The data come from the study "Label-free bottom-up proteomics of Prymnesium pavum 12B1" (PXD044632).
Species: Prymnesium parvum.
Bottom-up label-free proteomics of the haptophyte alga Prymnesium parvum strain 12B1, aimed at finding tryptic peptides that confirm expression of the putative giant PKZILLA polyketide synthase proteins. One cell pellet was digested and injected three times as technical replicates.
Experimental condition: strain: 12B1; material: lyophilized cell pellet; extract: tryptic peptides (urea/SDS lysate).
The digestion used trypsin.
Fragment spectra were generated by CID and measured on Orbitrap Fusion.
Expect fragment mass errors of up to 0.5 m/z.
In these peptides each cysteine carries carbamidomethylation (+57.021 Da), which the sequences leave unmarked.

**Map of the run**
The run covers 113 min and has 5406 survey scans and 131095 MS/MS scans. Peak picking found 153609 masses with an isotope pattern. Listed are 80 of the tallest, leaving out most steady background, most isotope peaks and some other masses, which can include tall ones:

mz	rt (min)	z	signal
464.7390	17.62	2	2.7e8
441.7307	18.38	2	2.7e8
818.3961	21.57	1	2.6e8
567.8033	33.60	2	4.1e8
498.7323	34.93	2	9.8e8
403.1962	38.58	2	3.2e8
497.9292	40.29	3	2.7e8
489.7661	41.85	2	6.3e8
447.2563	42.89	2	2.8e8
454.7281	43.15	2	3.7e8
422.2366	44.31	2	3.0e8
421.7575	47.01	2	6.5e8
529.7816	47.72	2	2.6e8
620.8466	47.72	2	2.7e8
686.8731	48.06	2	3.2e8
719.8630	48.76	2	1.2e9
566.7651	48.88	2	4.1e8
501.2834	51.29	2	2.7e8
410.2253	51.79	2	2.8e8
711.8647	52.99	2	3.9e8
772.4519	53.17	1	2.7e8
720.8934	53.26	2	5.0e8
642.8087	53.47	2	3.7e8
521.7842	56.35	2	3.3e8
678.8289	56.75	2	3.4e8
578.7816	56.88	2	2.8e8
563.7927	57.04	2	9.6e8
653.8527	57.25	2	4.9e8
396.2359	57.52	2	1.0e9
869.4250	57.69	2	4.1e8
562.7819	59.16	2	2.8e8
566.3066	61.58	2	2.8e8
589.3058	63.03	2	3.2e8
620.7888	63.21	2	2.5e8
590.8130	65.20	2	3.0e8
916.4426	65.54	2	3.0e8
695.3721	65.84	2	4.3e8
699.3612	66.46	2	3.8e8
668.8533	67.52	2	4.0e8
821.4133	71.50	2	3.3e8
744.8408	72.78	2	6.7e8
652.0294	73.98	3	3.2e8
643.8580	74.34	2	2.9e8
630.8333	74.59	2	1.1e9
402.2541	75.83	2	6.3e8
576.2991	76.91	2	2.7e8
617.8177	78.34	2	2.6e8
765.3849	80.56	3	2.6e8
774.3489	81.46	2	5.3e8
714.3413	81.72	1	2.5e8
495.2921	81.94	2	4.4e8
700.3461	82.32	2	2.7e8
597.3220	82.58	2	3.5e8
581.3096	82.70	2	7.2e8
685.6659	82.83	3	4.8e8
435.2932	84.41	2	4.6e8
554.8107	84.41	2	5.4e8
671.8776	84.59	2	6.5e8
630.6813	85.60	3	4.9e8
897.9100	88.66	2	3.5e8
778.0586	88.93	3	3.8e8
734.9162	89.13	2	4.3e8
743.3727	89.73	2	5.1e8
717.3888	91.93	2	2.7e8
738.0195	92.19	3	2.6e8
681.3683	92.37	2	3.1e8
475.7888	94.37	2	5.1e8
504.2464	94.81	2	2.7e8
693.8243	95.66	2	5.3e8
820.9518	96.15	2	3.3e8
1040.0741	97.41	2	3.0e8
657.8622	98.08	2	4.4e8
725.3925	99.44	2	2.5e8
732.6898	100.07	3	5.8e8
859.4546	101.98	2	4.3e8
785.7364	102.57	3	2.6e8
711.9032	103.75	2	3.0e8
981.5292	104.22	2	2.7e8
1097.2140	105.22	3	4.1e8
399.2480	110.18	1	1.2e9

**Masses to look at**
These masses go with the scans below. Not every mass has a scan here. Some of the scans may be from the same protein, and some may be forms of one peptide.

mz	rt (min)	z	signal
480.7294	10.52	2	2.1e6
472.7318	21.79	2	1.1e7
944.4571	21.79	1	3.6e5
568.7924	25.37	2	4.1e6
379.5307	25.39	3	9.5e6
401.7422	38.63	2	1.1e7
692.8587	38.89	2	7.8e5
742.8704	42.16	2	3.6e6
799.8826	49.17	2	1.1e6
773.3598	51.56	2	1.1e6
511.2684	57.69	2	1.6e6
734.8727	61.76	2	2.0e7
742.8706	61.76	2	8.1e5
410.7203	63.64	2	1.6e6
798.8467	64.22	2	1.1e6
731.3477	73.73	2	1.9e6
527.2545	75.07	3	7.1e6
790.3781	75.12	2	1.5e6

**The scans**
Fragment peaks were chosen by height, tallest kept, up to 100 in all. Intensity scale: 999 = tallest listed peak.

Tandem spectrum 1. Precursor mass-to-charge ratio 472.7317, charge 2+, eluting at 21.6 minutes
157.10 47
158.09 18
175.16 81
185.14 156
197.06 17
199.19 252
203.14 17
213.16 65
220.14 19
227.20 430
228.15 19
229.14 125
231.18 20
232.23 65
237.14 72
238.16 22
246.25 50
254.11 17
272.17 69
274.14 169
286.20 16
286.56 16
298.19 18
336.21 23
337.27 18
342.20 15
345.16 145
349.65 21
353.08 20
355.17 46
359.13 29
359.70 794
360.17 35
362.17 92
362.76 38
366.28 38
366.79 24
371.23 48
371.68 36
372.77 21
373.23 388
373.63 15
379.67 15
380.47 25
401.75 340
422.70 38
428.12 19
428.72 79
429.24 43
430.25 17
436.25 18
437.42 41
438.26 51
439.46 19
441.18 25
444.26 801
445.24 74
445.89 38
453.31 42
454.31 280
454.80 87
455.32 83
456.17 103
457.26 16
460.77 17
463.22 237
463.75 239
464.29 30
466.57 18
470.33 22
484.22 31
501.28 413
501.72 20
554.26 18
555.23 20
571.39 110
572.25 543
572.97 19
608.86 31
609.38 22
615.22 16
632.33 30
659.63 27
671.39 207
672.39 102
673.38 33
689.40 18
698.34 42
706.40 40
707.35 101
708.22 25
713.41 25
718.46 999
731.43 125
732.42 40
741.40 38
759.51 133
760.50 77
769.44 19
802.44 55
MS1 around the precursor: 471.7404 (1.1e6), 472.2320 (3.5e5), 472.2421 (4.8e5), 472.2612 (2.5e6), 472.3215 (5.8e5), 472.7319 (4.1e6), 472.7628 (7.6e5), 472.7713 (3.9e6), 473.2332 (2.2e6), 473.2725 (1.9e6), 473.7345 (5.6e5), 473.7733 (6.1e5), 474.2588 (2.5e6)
Peak labels: 175.16 [y1], 232.23 [y2], 444.26 [y4], 572.25 [y5], 671.39 [y6], 802.44 [y7], 401.75 [y7^2+], 274.14 [b3], 373.23 [b4], 501.28 [b5], 713.41 [b7], 157.10 [y1-H2O], 555.23 [y5-NH3], 355.17 [b4-H2O], 484.22 [b5-NH3], 246.25 [a3], 463.75 [precursor-H2O^2+], 445.24 [y4 iso1], 672.39 [y6 iso1]
Potential peptides:
* AAMVQPDGR (confidence 99%)

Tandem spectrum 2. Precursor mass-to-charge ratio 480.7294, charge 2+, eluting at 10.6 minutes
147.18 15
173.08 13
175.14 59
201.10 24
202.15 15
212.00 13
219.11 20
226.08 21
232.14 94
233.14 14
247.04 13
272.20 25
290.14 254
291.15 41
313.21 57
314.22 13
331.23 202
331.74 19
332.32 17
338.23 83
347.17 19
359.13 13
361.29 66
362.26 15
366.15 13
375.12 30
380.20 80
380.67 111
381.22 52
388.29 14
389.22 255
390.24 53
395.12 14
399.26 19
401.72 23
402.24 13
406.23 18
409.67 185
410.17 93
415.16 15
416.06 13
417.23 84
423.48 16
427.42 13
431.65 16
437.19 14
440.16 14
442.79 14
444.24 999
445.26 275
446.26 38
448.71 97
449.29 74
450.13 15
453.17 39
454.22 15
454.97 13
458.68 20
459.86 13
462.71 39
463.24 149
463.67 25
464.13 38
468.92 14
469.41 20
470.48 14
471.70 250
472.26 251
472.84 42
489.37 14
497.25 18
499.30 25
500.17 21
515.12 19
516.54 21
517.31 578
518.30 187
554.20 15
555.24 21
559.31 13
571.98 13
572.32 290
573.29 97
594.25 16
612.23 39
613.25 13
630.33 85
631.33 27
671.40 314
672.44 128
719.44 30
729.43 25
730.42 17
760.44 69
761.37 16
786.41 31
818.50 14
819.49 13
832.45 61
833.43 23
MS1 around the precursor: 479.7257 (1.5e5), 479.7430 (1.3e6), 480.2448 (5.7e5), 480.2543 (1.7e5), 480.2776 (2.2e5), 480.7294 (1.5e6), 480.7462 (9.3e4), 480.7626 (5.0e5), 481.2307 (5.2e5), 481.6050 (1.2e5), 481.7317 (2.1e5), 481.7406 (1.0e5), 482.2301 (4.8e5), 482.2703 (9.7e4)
Against scan 1, this peptide measures about 16.00 Da heavier. Shared peaks include that scan's y1, y2, y4, y5 and y6. Moved by the same mass, divided by the ion's charge: that scan's b3 to 290.14, b4 to 389.22, b5 to 517.31, b7 to 729.43, y7^2+ to 409.67.
Peak labels: 175.14 [y1], 232.14 [y2], 444.24 [y4], 572.32 [y5], 671.40 [y6], 409.67 [y7^2+], 290.14 [b3], 389.22 [b4], 517.31 [b5], 729.43 [b7], 786.41 [b8], 555.24 [y5-NH3], 272.20 [b3-H2O], 499.30 [b5-H2O], 471.70 [precursor-H2O^2+], 390.24 [b4 iso1], 518.30 [b5 iso1], 573.29 [y5 iso1], 672.44 [y6 iso1]
Potential peptides:
* AAM[Oxidation]VQPDGR (confidence 99%)

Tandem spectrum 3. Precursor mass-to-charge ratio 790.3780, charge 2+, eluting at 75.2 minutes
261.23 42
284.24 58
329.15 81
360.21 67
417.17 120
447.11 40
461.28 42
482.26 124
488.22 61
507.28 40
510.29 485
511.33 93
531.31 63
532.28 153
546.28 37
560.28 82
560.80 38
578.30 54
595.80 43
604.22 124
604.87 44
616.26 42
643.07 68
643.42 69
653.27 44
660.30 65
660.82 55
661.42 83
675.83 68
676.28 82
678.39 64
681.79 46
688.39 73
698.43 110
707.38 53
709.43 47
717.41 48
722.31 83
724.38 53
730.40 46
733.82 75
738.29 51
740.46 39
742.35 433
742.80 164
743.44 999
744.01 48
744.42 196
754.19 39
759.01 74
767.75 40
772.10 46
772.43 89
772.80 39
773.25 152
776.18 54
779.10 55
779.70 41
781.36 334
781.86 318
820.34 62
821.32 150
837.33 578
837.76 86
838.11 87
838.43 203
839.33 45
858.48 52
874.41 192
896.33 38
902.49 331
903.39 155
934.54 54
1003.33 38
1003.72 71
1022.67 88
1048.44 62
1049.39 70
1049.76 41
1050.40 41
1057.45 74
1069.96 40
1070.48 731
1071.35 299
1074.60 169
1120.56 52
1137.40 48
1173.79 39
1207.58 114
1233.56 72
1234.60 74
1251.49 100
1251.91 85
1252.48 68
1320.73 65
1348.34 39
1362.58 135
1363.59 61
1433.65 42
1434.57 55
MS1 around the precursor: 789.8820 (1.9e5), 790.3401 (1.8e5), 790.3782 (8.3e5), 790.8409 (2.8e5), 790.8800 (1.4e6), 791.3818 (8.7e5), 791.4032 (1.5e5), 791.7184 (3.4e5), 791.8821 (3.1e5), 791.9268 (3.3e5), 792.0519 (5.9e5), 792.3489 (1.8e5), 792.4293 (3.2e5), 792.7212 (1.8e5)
Peak labels: 743.44 [y6], 858.48 [y7], 1070.48 [y9], 1207.58 [y10], 604.22 [y10^2+], 698.43 [y12^2+], 733.82 [y13^2+], 510.29 [b5], 722.31 [b7], 837.33 [b8], 934.54 [b9], 1120.56 [b10], 1233.56 [b11], 1362.58 [b12], 1433.65 [b13], 329.15 [y3-H2O], 482.26 [a5], 781.36 [precursor-H2O^2+], 511.33 [b5 iso1], 1071.35 [y9 iso1], 1363.59 [b12 iso1]
Potential peptides:
* LAGMHPDDPWLEAK (confidence 99%)

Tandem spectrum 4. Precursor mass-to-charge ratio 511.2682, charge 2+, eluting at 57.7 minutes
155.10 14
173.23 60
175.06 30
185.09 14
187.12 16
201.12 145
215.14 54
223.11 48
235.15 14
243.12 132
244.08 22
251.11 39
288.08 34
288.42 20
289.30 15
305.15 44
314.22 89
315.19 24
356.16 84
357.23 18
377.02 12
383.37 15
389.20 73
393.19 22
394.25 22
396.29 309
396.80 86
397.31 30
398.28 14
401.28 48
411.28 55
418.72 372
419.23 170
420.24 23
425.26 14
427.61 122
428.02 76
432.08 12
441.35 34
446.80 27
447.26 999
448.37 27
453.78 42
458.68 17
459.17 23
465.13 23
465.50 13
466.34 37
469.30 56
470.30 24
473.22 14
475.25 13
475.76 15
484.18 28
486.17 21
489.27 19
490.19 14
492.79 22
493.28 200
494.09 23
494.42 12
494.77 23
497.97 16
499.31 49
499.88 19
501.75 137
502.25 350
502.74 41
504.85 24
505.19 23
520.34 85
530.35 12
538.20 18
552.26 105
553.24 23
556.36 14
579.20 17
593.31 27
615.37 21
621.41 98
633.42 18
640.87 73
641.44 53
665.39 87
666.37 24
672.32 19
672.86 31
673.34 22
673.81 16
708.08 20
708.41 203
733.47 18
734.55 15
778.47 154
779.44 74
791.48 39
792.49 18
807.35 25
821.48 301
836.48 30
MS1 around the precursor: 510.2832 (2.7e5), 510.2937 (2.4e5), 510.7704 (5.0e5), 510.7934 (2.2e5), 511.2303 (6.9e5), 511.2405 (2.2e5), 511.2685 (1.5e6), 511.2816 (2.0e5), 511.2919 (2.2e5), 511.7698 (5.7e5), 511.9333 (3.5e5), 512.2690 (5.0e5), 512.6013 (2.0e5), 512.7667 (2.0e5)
Peak labels: 175.06 [y1], 389.20 [y3], 520.34 [y4], 621.41 [y5], 708.41 [y6], 821.48 [y7], 201.12 [b2], 314.22 [b3], 401.28 [b4], 484.18 [b5-H2O], 615.37 [b6-H2O]
Potential peptides:
* AELSTMTLR (confidence 99%)

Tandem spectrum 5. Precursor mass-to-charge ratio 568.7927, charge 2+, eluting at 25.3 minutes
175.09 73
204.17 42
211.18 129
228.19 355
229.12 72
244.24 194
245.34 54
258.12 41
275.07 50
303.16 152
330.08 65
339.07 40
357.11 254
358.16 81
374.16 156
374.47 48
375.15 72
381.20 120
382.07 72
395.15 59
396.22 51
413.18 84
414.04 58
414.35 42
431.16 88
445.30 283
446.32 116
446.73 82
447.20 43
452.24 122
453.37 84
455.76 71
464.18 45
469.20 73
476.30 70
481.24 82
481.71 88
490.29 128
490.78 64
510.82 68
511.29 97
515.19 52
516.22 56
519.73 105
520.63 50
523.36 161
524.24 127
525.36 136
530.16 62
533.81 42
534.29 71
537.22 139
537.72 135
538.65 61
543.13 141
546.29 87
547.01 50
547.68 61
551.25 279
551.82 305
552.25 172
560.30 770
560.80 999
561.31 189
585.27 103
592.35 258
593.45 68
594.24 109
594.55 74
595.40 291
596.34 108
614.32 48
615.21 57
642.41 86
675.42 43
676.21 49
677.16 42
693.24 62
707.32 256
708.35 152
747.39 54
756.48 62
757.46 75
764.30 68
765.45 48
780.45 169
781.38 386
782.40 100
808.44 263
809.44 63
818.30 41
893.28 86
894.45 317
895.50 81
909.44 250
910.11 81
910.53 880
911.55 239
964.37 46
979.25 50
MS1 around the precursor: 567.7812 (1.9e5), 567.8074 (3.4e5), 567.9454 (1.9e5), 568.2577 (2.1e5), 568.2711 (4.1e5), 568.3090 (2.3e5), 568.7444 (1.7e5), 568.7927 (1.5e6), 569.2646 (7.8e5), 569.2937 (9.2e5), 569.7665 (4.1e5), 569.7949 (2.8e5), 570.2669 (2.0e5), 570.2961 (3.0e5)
Peak labels: 244.24 [y2], 381.20 [y3], 452.24 [y4], 523.36 [y5], 594.24 [y6], 780.45 [y7], 909.44 [y8], 228.19 [b2], 357.11 [b3], 614.32 [b5], 756.48 [b7], 211.18 [b2-NH3], 525.36 [b4-H2O], 515.19 [a4], 358.16 [b3 iso1]
Potential peptides:
* VQEWAAAHPK (confidence 99%)

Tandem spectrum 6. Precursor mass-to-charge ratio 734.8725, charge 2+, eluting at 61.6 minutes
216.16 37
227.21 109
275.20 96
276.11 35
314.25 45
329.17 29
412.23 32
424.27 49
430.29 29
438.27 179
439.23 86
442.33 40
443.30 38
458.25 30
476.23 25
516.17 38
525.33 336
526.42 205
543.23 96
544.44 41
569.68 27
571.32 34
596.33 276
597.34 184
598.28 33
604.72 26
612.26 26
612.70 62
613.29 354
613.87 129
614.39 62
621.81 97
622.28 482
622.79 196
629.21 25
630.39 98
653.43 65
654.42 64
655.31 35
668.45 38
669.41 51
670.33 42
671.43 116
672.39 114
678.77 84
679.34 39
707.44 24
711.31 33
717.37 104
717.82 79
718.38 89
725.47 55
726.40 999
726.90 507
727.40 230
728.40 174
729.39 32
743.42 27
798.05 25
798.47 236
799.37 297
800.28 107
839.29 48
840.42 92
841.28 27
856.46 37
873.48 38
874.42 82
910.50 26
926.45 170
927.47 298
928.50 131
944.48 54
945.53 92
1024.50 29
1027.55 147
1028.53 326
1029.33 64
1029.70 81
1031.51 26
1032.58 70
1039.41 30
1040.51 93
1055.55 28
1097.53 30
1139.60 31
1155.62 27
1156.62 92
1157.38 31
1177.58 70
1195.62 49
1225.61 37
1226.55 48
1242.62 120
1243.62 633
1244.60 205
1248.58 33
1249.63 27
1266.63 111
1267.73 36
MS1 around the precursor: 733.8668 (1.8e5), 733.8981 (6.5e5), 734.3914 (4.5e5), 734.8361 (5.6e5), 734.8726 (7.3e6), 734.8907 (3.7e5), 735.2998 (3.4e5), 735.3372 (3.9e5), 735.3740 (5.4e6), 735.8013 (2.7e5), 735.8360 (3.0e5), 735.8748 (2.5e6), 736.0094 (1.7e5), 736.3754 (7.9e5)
Peak labels: 275.20 [y3], 438.27 [y4], 525.33 [y5], 596.33 [y6], 727.40 [y7], 798.47 [y8], 926.45 [y9], 1027.55 [y10], 1155.62 [y11], 1242.62 [y12], 622.28 [y12^2+], 227.21 [b2], 314.25 [b3], 442.33 [b4], 543.23 [b5], 671.43 [b6], 873.48 [b8], 944.48 [b9], 1031.51 [b10], 1225.61 [y12-NH3], 424.27 [b4-H2O], 653.43 [b6-H2O], 725.47 [b7-NH3], 856.46 [b8-NH3], 927.47 [b9-NH3], 1177.58 [b11-NH3], 1248.58 [b12-NH3], 928.50 [b9-NH3 iso1], 1249.63 [b12-NH3 iso1]
Potential peptides:
* ILSQTQAMASYAGK (confidence 99%)

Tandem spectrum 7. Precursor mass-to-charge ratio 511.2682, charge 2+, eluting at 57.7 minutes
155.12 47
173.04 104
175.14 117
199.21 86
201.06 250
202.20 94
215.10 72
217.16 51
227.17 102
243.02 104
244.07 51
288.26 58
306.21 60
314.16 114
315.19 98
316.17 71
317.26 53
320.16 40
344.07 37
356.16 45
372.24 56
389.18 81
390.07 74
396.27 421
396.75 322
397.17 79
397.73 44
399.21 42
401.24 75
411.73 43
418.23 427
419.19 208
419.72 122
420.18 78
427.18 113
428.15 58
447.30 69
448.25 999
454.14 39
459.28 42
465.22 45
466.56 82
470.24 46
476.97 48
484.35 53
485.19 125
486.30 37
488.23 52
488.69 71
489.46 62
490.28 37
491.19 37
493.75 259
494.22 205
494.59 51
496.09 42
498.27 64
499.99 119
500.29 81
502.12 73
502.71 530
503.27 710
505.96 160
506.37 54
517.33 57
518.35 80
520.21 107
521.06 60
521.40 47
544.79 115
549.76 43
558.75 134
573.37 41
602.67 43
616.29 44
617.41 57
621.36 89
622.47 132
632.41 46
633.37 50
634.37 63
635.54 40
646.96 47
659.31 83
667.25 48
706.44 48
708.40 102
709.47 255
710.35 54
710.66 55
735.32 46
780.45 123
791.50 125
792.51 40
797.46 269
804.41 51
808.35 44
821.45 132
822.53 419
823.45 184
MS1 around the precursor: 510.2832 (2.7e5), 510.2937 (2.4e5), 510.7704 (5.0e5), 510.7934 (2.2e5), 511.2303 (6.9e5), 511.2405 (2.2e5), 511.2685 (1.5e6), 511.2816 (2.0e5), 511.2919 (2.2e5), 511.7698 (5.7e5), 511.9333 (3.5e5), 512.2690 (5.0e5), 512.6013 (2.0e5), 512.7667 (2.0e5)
Same precursor as scan 4 and at about the same time. Recurring here: scan 4's b3, b4, y1, y3, y4, y5, y6 and y7.
Peak labels: 175.14 [y1], 288.26 [y2], 389.18 [y3], 520.21 [y4], 621.36 [y5], 708.40 [y6], 821.45 [y7], 201.06 [b2], 314.16 [b3], 401.24 [b4], 633.37 [b6], 372.24 [y3-NH3], 484.35 [b5-H2O], 173.04 [a2], 502.71 [precursor-H2O^2+]
Potential peptides:
* AELSTMTLR (confidence 99%)

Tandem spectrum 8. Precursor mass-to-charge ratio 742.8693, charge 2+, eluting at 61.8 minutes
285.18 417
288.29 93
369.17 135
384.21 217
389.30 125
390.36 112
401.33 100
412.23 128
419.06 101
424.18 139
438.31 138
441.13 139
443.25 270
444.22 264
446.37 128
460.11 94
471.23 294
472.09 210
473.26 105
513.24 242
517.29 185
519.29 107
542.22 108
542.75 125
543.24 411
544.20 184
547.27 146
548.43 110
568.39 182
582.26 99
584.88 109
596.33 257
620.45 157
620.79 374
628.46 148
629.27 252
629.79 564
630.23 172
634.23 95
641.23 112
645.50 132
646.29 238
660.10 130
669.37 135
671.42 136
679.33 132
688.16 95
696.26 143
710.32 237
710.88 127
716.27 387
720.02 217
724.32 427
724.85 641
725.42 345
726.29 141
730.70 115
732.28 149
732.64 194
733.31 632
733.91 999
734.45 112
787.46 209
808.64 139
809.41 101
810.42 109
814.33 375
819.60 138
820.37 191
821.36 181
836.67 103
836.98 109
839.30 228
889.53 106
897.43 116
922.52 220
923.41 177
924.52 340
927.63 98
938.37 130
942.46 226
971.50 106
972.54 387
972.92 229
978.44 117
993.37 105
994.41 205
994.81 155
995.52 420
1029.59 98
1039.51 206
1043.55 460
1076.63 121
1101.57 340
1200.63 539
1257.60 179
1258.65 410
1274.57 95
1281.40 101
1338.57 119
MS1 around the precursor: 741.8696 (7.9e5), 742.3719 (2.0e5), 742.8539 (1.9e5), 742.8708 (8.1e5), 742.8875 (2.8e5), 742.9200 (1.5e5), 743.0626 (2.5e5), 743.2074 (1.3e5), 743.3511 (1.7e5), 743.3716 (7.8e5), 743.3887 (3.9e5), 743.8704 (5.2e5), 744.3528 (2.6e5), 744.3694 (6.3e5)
Against scan 6, this peptide measures about 15.99 Da heavier. Recurring here: that scan's b5, b6, y4 and y6. Moved by the same mass: that scan's b8 to 889.53, y8 to 814.33, y9 to 942.46, y10 to 1043.55, y12 to 1258.65.
Peak labels: 438.31 [y4], 596.33 [y6], 814.33 [y8], 942.46 [y9], 1043.55 [y10], 1258.65 [y12], 629.79 [y12^2+], 543.24 [b5], 671.42 [b6], 889.53 [b8], 1338.57 [b13], 424.18 [b4-H2O], 724.32 [b7-H2O], 1029.59 [b10-H2O], 733.91 [precursor-H2O^2+], 544.20 [b5 iso1]
Potential peptides:
* ILSQTQAM[Oxidation]ASYAGK (confidence 99%)

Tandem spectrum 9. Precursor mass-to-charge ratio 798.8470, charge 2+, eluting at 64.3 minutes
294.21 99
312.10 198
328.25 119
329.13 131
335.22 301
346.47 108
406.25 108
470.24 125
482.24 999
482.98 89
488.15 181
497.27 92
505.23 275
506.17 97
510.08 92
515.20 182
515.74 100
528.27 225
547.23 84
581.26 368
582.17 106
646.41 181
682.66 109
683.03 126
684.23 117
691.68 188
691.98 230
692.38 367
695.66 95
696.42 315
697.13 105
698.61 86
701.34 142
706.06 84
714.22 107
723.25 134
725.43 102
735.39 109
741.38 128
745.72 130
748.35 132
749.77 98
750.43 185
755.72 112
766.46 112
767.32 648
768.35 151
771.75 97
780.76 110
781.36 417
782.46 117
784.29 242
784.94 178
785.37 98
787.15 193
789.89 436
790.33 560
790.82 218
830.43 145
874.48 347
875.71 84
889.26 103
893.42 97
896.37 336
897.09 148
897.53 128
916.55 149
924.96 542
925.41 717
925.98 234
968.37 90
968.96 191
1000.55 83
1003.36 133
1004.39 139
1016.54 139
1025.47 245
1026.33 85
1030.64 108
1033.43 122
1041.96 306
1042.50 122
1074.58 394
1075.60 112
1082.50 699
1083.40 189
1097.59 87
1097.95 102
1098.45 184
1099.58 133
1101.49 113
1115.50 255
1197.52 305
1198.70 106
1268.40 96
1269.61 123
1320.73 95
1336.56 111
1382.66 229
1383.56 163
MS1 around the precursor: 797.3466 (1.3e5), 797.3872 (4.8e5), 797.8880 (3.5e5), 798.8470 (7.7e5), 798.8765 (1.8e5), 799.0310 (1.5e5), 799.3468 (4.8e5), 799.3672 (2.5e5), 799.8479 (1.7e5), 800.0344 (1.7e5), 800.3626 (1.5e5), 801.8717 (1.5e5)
Peak labels: 335.22 [y2], 482.24 [y3], 581.26 [y4], 767.32 [y6], 896.37 [y7], 1025.47 [y8], 1082.50 [y9], 1197.52 [y10], 1382.66 [y12], 691.98 [y12^2+], 748.35 [y13^2+], 329.13 [b3], 515.20 [b5], 701.34 [b7], 830.43 [b8], 1016.54 [b10], 1115.50 [b11], 312.10 [b3-NH3], 497.27 [b5-H2O], 1097.59 [b11-H2O], 1098.45 [b11-NH3], 790.33 [precursor-H2O^2+], 582.17 [y4 iso1], 768.35 [y6 iso1], 1026.33 [y8 iso1], 1083.40 [y9 iso1], 1099.58 [b11-NH3 iso1], 1198.70 [y10 iso1], 1383.56 [y12 iso1]
Potential peptides:
* TINADGEEGEVFCR (confidence 99%)

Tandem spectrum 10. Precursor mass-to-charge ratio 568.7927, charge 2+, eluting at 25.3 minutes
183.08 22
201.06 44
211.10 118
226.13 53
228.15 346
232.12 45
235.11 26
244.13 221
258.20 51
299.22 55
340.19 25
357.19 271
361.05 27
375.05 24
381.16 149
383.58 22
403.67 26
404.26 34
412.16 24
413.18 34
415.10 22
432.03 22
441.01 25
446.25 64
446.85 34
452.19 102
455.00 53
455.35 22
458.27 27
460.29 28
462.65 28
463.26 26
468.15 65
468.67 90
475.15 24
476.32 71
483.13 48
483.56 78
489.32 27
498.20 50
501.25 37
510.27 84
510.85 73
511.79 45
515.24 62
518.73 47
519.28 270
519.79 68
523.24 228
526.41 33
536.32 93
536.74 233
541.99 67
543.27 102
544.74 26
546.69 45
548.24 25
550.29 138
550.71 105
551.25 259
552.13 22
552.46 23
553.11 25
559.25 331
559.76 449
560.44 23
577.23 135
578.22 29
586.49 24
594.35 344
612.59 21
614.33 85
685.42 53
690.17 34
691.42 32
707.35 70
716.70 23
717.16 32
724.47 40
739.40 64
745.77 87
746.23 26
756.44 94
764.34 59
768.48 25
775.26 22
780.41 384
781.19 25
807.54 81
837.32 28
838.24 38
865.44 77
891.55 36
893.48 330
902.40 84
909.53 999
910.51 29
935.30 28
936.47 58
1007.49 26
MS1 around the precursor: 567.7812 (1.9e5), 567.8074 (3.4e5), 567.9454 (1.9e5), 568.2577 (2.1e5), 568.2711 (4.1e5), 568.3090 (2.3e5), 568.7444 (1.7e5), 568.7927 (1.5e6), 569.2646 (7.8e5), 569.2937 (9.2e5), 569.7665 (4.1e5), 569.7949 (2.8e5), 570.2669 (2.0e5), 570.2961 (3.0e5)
The same precursor as scan 5 and at about the same time. The peaks in common include scan 5's b7, y2, y3, y4, y5, y6, y7 and y8.
Peak labels: 244.13 [y2], 381.16 [y3], 452.19 [y4], 523.24 [y5], 594.35 [y6], 780.41 [y7], 909.53 [y8], 519.28 [y9^2+], 228.15 [b2], 357.19 [b3], 543.27 [b4], 614.33 [b5], 685.42 [b6], 756.44 [b7], 893.48 [b8], 226.13 [y2-H2O], 577.23 [y6-NH3], 891.55 [y8-H2O], 510.27 [y9-H2O^2+], 211.10 [b2-NH3], 340.19 [b3-NH3], 739.40 [b7-NH3], 515.24 [a4], 559.76 [precursor-H2O^2+], 578.22 [y6-NH3 iso1], 910.51 [y8 iso1]
Potential peptides:
* VQEWAAAHPK (confidence 99%)

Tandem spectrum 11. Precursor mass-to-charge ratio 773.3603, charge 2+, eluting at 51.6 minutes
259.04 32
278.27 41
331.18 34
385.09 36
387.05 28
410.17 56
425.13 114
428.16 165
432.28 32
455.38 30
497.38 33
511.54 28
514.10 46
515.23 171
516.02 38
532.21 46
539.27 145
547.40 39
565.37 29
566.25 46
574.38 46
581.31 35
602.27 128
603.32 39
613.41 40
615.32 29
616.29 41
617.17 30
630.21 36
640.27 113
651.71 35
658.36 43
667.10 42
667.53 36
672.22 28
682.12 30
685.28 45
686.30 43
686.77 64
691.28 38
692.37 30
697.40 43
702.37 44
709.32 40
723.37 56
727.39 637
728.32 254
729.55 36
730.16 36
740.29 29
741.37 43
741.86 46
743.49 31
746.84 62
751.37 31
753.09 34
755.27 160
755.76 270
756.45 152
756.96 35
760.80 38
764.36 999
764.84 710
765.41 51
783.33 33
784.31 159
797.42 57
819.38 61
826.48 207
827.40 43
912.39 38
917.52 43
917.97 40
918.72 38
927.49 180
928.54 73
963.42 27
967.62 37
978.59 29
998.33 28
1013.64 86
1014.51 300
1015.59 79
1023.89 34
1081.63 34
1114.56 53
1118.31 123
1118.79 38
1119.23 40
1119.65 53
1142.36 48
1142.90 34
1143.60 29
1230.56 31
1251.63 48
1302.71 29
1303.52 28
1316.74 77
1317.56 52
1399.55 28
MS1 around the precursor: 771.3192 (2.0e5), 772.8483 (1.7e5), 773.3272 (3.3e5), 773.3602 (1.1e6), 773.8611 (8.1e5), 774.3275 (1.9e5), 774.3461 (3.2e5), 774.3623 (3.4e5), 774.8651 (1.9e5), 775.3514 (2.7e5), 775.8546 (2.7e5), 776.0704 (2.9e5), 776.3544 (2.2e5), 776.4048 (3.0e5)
Peak labels: 278.27 [y2], 425.13 [y3], 539.27 [y4], 640.27 [y5], 727.39 [y6], 826.48 [y7], 927.49 [y8], 1014.51 [y9], 532.21 [b5], 819.38 [b8], 515.23 [b5-NH3], 602.27 [b6-NH3], 702.37 [b7-H2O], 1251.63 [b12-NH3], 764.36 [precursor-H2O^2+], 603.32 [b6-NH3 iso1], 728.32 [y6 iso1], 827.40 [y7 iso1], 928.54 [y8 iso1], 1015.59 [y9 iso1]
Potential peptides:
* QTSSQSTVSTNFMK (confidence 99%)

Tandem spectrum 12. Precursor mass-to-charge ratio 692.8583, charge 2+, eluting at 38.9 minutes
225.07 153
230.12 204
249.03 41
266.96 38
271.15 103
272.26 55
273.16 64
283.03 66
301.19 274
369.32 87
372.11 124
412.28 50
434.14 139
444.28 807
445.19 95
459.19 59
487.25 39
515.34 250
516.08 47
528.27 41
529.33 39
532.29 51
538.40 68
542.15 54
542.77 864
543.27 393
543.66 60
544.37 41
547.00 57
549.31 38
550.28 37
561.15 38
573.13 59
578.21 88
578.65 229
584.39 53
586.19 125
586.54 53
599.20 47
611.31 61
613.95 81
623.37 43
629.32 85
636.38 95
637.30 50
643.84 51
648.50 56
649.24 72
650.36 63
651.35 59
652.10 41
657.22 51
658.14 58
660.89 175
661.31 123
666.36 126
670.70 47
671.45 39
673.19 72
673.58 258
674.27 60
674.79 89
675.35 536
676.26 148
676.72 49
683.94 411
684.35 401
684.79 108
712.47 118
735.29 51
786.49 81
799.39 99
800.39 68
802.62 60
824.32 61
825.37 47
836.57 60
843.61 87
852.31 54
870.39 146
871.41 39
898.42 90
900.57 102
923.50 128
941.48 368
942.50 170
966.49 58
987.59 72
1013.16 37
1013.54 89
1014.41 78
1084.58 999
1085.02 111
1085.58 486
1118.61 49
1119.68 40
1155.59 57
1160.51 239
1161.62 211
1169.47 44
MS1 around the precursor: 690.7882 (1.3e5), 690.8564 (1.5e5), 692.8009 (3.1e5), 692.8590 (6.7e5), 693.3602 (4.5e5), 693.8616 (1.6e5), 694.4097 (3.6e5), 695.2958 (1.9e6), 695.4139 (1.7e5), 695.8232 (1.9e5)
Peak labels: 444.28 [y4], 515.34 [y5], 586.19 [y6], 786.49 [y8], 843.61 [y9], 900.57 [y10], 987.59 [y11], 1084.58 [y12], 542.77 [y12^2+], 1155.59 [y13], 613.95 [y14^2+], 230.12 [b3], 301.19 [b4], 599.20 [b8], 712.47 [b9], 799.39 [b10], 870.39 [b11], 941.48 [b12], 923.50 [b12-H2O], 273.16 [a4], 683.94 [precursor-H2O^2+], 445.19 [y4 iso1], 871.41 [b11 iso1], 942.50 [b12 iso1]
Potential peptides:
* SAAAPSGGLSAAPTAR (confidence 99%)

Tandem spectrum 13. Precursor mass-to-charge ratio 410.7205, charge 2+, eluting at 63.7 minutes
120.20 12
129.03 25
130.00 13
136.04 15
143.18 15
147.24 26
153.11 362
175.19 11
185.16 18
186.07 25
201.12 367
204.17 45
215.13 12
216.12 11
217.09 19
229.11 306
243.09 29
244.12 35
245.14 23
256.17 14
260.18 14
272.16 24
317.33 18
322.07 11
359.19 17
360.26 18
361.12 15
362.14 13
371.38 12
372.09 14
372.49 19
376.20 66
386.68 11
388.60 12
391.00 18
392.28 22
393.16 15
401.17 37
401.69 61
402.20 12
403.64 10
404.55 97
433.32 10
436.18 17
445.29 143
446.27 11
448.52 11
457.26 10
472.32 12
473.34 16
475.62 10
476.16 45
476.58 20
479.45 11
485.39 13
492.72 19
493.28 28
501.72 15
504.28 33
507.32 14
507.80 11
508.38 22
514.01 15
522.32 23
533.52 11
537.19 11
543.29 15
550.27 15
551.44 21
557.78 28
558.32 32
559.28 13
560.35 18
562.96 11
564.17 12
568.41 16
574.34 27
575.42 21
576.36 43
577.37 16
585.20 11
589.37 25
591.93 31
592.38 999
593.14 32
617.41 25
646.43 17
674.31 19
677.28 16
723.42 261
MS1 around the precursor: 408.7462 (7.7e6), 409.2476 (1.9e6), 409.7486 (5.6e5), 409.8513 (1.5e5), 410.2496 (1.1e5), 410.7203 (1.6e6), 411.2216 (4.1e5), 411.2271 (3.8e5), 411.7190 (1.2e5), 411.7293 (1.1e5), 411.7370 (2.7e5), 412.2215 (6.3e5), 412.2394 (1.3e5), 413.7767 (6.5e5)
Peak labels: none
Potential peptides: not identified

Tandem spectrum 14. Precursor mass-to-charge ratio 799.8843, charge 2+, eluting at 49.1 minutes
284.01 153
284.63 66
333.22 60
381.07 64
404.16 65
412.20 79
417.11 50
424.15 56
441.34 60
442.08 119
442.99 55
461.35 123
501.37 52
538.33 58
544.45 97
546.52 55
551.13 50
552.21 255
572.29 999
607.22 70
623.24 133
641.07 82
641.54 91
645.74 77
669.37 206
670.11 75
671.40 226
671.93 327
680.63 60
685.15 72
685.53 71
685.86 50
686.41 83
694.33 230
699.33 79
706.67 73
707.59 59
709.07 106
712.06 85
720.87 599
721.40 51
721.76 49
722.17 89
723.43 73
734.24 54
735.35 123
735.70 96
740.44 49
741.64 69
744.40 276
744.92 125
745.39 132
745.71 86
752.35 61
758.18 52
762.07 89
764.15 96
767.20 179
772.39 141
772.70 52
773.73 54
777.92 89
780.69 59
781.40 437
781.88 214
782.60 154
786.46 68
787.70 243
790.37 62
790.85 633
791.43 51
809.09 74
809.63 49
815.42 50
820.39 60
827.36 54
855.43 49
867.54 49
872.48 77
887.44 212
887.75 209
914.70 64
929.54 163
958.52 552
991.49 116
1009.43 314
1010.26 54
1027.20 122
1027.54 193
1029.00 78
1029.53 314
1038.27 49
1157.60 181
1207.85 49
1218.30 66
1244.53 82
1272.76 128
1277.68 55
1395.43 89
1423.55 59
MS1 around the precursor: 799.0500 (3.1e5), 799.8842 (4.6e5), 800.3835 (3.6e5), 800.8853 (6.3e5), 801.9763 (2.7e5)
Peak labels: 333.22 [y3], 404.16 [y4], 572.29 [y6], 685.53 [y7], 772.39 [y8], 887.44 [y9], 958.52 [y10], 1029.53 [y11], 1157.60 [y13], 1272.76 [y14], 720.87 [y16^2+], 442.08 [b5], 827.36 [b10], 1027.54 [b12], 712.06 [y16-H2O^2+], 424.15 [b5-H2O], 552.21 [b7-H2O], 623.24 [b8-H2O], 694.33 [b9-H2O], 1009.43 [b12-H2O], 790.85 [precursor-H2O^2+], 1010.26 [b12-H2O iso1]
Potential peptides:
* GTPADGAAADSIPAAEGK (confidence 99%)

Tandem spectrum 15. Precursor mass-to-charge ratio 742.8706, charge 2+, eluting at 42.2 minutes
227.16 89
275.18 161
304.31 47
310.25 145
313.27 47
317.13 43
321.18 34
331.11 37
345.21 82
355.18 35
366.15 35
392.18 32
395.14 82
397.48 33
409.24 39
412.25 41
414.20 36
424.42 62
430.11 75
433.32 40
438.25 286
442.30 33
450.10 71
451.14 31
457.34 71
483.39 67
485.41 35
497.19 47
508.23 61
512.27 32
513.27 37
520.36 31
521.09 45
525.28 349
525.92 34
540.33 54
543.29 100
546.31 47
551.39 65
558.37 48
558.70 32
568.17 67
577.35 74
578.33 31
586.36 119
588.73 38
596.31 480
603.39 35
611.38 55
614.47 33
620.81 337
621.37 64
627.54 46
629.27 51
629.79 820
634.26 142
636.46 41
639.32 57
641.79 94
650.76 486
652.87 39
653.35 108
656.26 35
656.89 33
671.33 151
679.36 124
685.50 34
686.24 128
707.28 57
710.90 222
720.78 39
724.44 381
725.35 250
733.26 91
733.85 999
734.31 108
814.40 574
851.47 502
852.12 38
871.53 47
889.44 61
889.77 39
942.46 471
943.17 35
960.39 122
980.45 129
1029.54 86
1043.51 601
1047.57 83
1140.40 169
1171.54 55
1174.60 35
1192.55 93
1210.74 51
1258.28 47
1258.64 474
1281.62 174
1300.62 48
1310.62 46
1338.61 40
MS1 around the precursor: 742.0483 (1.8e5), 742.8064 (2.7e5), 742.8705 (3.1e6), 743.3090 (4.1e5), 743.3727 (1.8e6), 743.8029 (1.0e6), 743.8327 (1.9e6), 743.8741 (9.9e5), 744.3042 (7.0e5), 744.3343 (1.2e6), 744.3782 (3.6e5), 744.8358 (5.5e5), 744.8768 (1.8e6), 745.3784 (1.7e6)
The same precursor as scan 8, but 20 min earlier. Shared peaks include that scan's b13, y4, y6, y8, y9, y10, y12 and y12^2+.
Peak labels: 275.18 [y3], 438.25 [y4], 525.28 [y5], 596.31 [y6], 814.40 [y8], 942.46 [y9], 1043.51 [y10], 1171.54 [y11], 586.36 [y11^2+], 1258.64 [y12], 629.79 [y12^2+], 686.24 [y13^2+], 227.16 [b2], 442.30 [b4], 543.29 [b5], 671.33 [b6], 889.44 [b8], 960.39 [b9], 1047.57 [b10], 1281.62 [b12], 1338.61 [b13], 508.23 [y5-NH3], 620.81 [y12-H2O^2+], 653.35 [b6-H2O], 724.44 [b7-H2O], 871.53 [b8-H2O], 1029.54 [b10-H2O], 1192.55 [b11-H2O], 414.20 [a4], 1310.62 [a13], 733.85 [precursor-H2O^2+]
Potential peptides:
* ILSQTQAM[Oxidation]ASYAGK (confidence 99%)

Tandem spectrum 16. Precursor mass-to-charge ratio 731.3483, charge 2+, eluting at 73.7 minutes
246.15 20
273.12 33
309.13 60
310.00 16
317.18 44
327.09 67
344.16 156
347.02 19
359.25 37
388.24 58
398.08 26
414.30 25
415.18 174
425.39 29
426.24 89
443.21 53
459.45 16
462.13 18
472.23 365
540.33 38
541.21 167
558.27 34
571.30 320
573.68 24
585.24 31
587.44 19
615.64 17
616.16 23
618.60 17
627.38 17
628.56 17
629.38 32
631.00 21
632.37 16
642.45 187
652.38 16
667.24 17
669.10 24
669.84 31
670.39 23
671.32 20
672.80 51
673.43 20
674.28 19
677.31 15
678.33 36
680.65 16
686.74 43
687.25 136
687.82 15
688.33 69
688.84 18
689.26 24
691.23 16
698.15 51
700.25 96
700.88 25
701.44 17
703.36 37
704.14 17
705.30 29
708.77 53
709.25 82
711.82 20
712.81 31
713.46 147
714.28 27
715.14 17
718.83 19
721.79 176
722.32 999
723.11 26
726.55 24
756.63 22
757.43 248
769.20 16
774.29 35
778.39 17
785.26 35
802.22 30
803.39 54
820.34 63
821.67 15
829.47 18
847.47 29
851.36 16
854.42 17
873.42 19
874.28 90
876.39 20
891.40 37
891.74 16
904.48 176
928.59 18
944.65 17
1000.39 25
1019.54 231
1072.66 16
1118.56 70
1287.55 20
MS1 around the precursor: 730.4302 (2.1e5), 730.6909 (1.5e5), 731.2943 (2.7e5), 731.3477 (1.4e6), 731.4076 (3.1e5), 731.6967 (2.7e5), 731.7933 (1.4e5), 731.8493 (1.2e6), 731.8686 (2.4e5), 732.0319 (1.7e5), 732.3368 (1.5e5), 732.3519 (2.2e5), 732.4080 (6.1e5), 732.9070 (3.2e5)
Peak labels: 359.25 [y3], 571.30 [y5], 642.45 [y6], 757.43 [y7], 904.48 [y8], 1019.54 [y9], 1118.56 [y10], 344.16 [b3], 443.21 [b4], 558.27 [b5], 705.30 [b6], 820.34 [b7], 891.40 [b8], 327.09 [b3-NH3], 426.24 [b4-NH3], 540.33 [b5-H2O], 541.21 [b5-NH3], 687.25 [b6-H2O], 803.39 [b7-NH3], 874.28 [b8-NH3], 415.18 [a4], 722.32 [precursor-H2O^2+]
Potential peptides:
* QSQVDFDAPDLAR (confidence 99%)

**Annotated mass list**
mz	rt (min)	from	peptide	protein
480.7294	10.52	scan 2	AAM[Oxidation]VQPDGR	Glutathione transferase (A0AB34JK07)
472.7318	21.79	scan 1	AAMVQPDGR	Glutathione transferase (A0AB34JK07)
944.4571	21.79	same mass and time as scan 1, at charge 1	AAMVQPDGR	Glutathione transferase (A0AB34JK07)
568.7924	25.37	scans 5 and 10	VQEWAAAHPK	Glutathione transferase (A0AB34JK07)
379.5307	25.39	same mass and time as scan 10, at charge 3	VQEWAAAHPK	Glutathione transferase (A0AB34JK07)
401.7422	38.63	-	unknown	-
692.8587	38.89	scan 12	SAAAPSGGLSAAPTAR	Uncharacterized protein (A0AB34JTZ9)
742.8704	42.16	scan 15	ILSQTQAM[Oxidation]ASYAGK	Glutathione transferase (A0AB34JK07)
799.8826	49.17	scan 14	GTPADGAAADSIPAAEGK	JmjC domain-containing protein (A0AB34IXC6)
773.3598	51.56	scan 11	QTSSQSTVSTNFMK	Formate/nitrite transporter (A0AB34K5F7)
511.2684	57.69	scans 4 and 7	AELSTMTLR	Formate/nitrite transporter (A0AB34K5F7)
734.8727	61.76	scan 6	ILSQTQAMASYAGK	Glutathione transferase (A0AB34JK07)
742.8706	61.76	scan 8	ILSQTQAM[Oxidation]ASYAGK	Glutathione transferase (A0AB34JK07)
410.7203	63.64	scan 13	unknown	-
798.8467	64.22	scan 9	TINADGEEGEVFCR	Adenylate kinase (A0AB34II17)
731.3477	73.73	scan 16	QSQVDFDAPDLAR	JmjC domain-containing protein (A0AB34IXC6)
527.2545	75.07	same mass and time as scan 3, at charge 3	LAGMHPDDPWLEAK	Glutathione transferase (A0AB34JK07)
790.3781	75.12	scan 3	LAGMHPDDPWLEAK	Glutathione transferase (A0AB34JK07)

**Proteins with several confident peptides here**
- Scans 1, 2, 3, 5, 6, 8, 10 and 15: 4 peptides of Glutathione transferase (AB1Y20_017366, A0AB34JK07). These scans cover residues 95-122, 153-161 and 234-243 of its 248 residues.
- Scans 4, 7 and 11: 2 peptides of Formate/nitrite transporter (AB1Y20_000475, A0AB34K5F7). These scans cover residues 296-309 and 393-401 of its 439 residues.
- Scans 14 and 16: 2 peptides of JmjC domain-containing protein (AB1Y20_004738, A0AB34IXC6). These scans cover residues 184-201 and 449-461 of its 594 residues.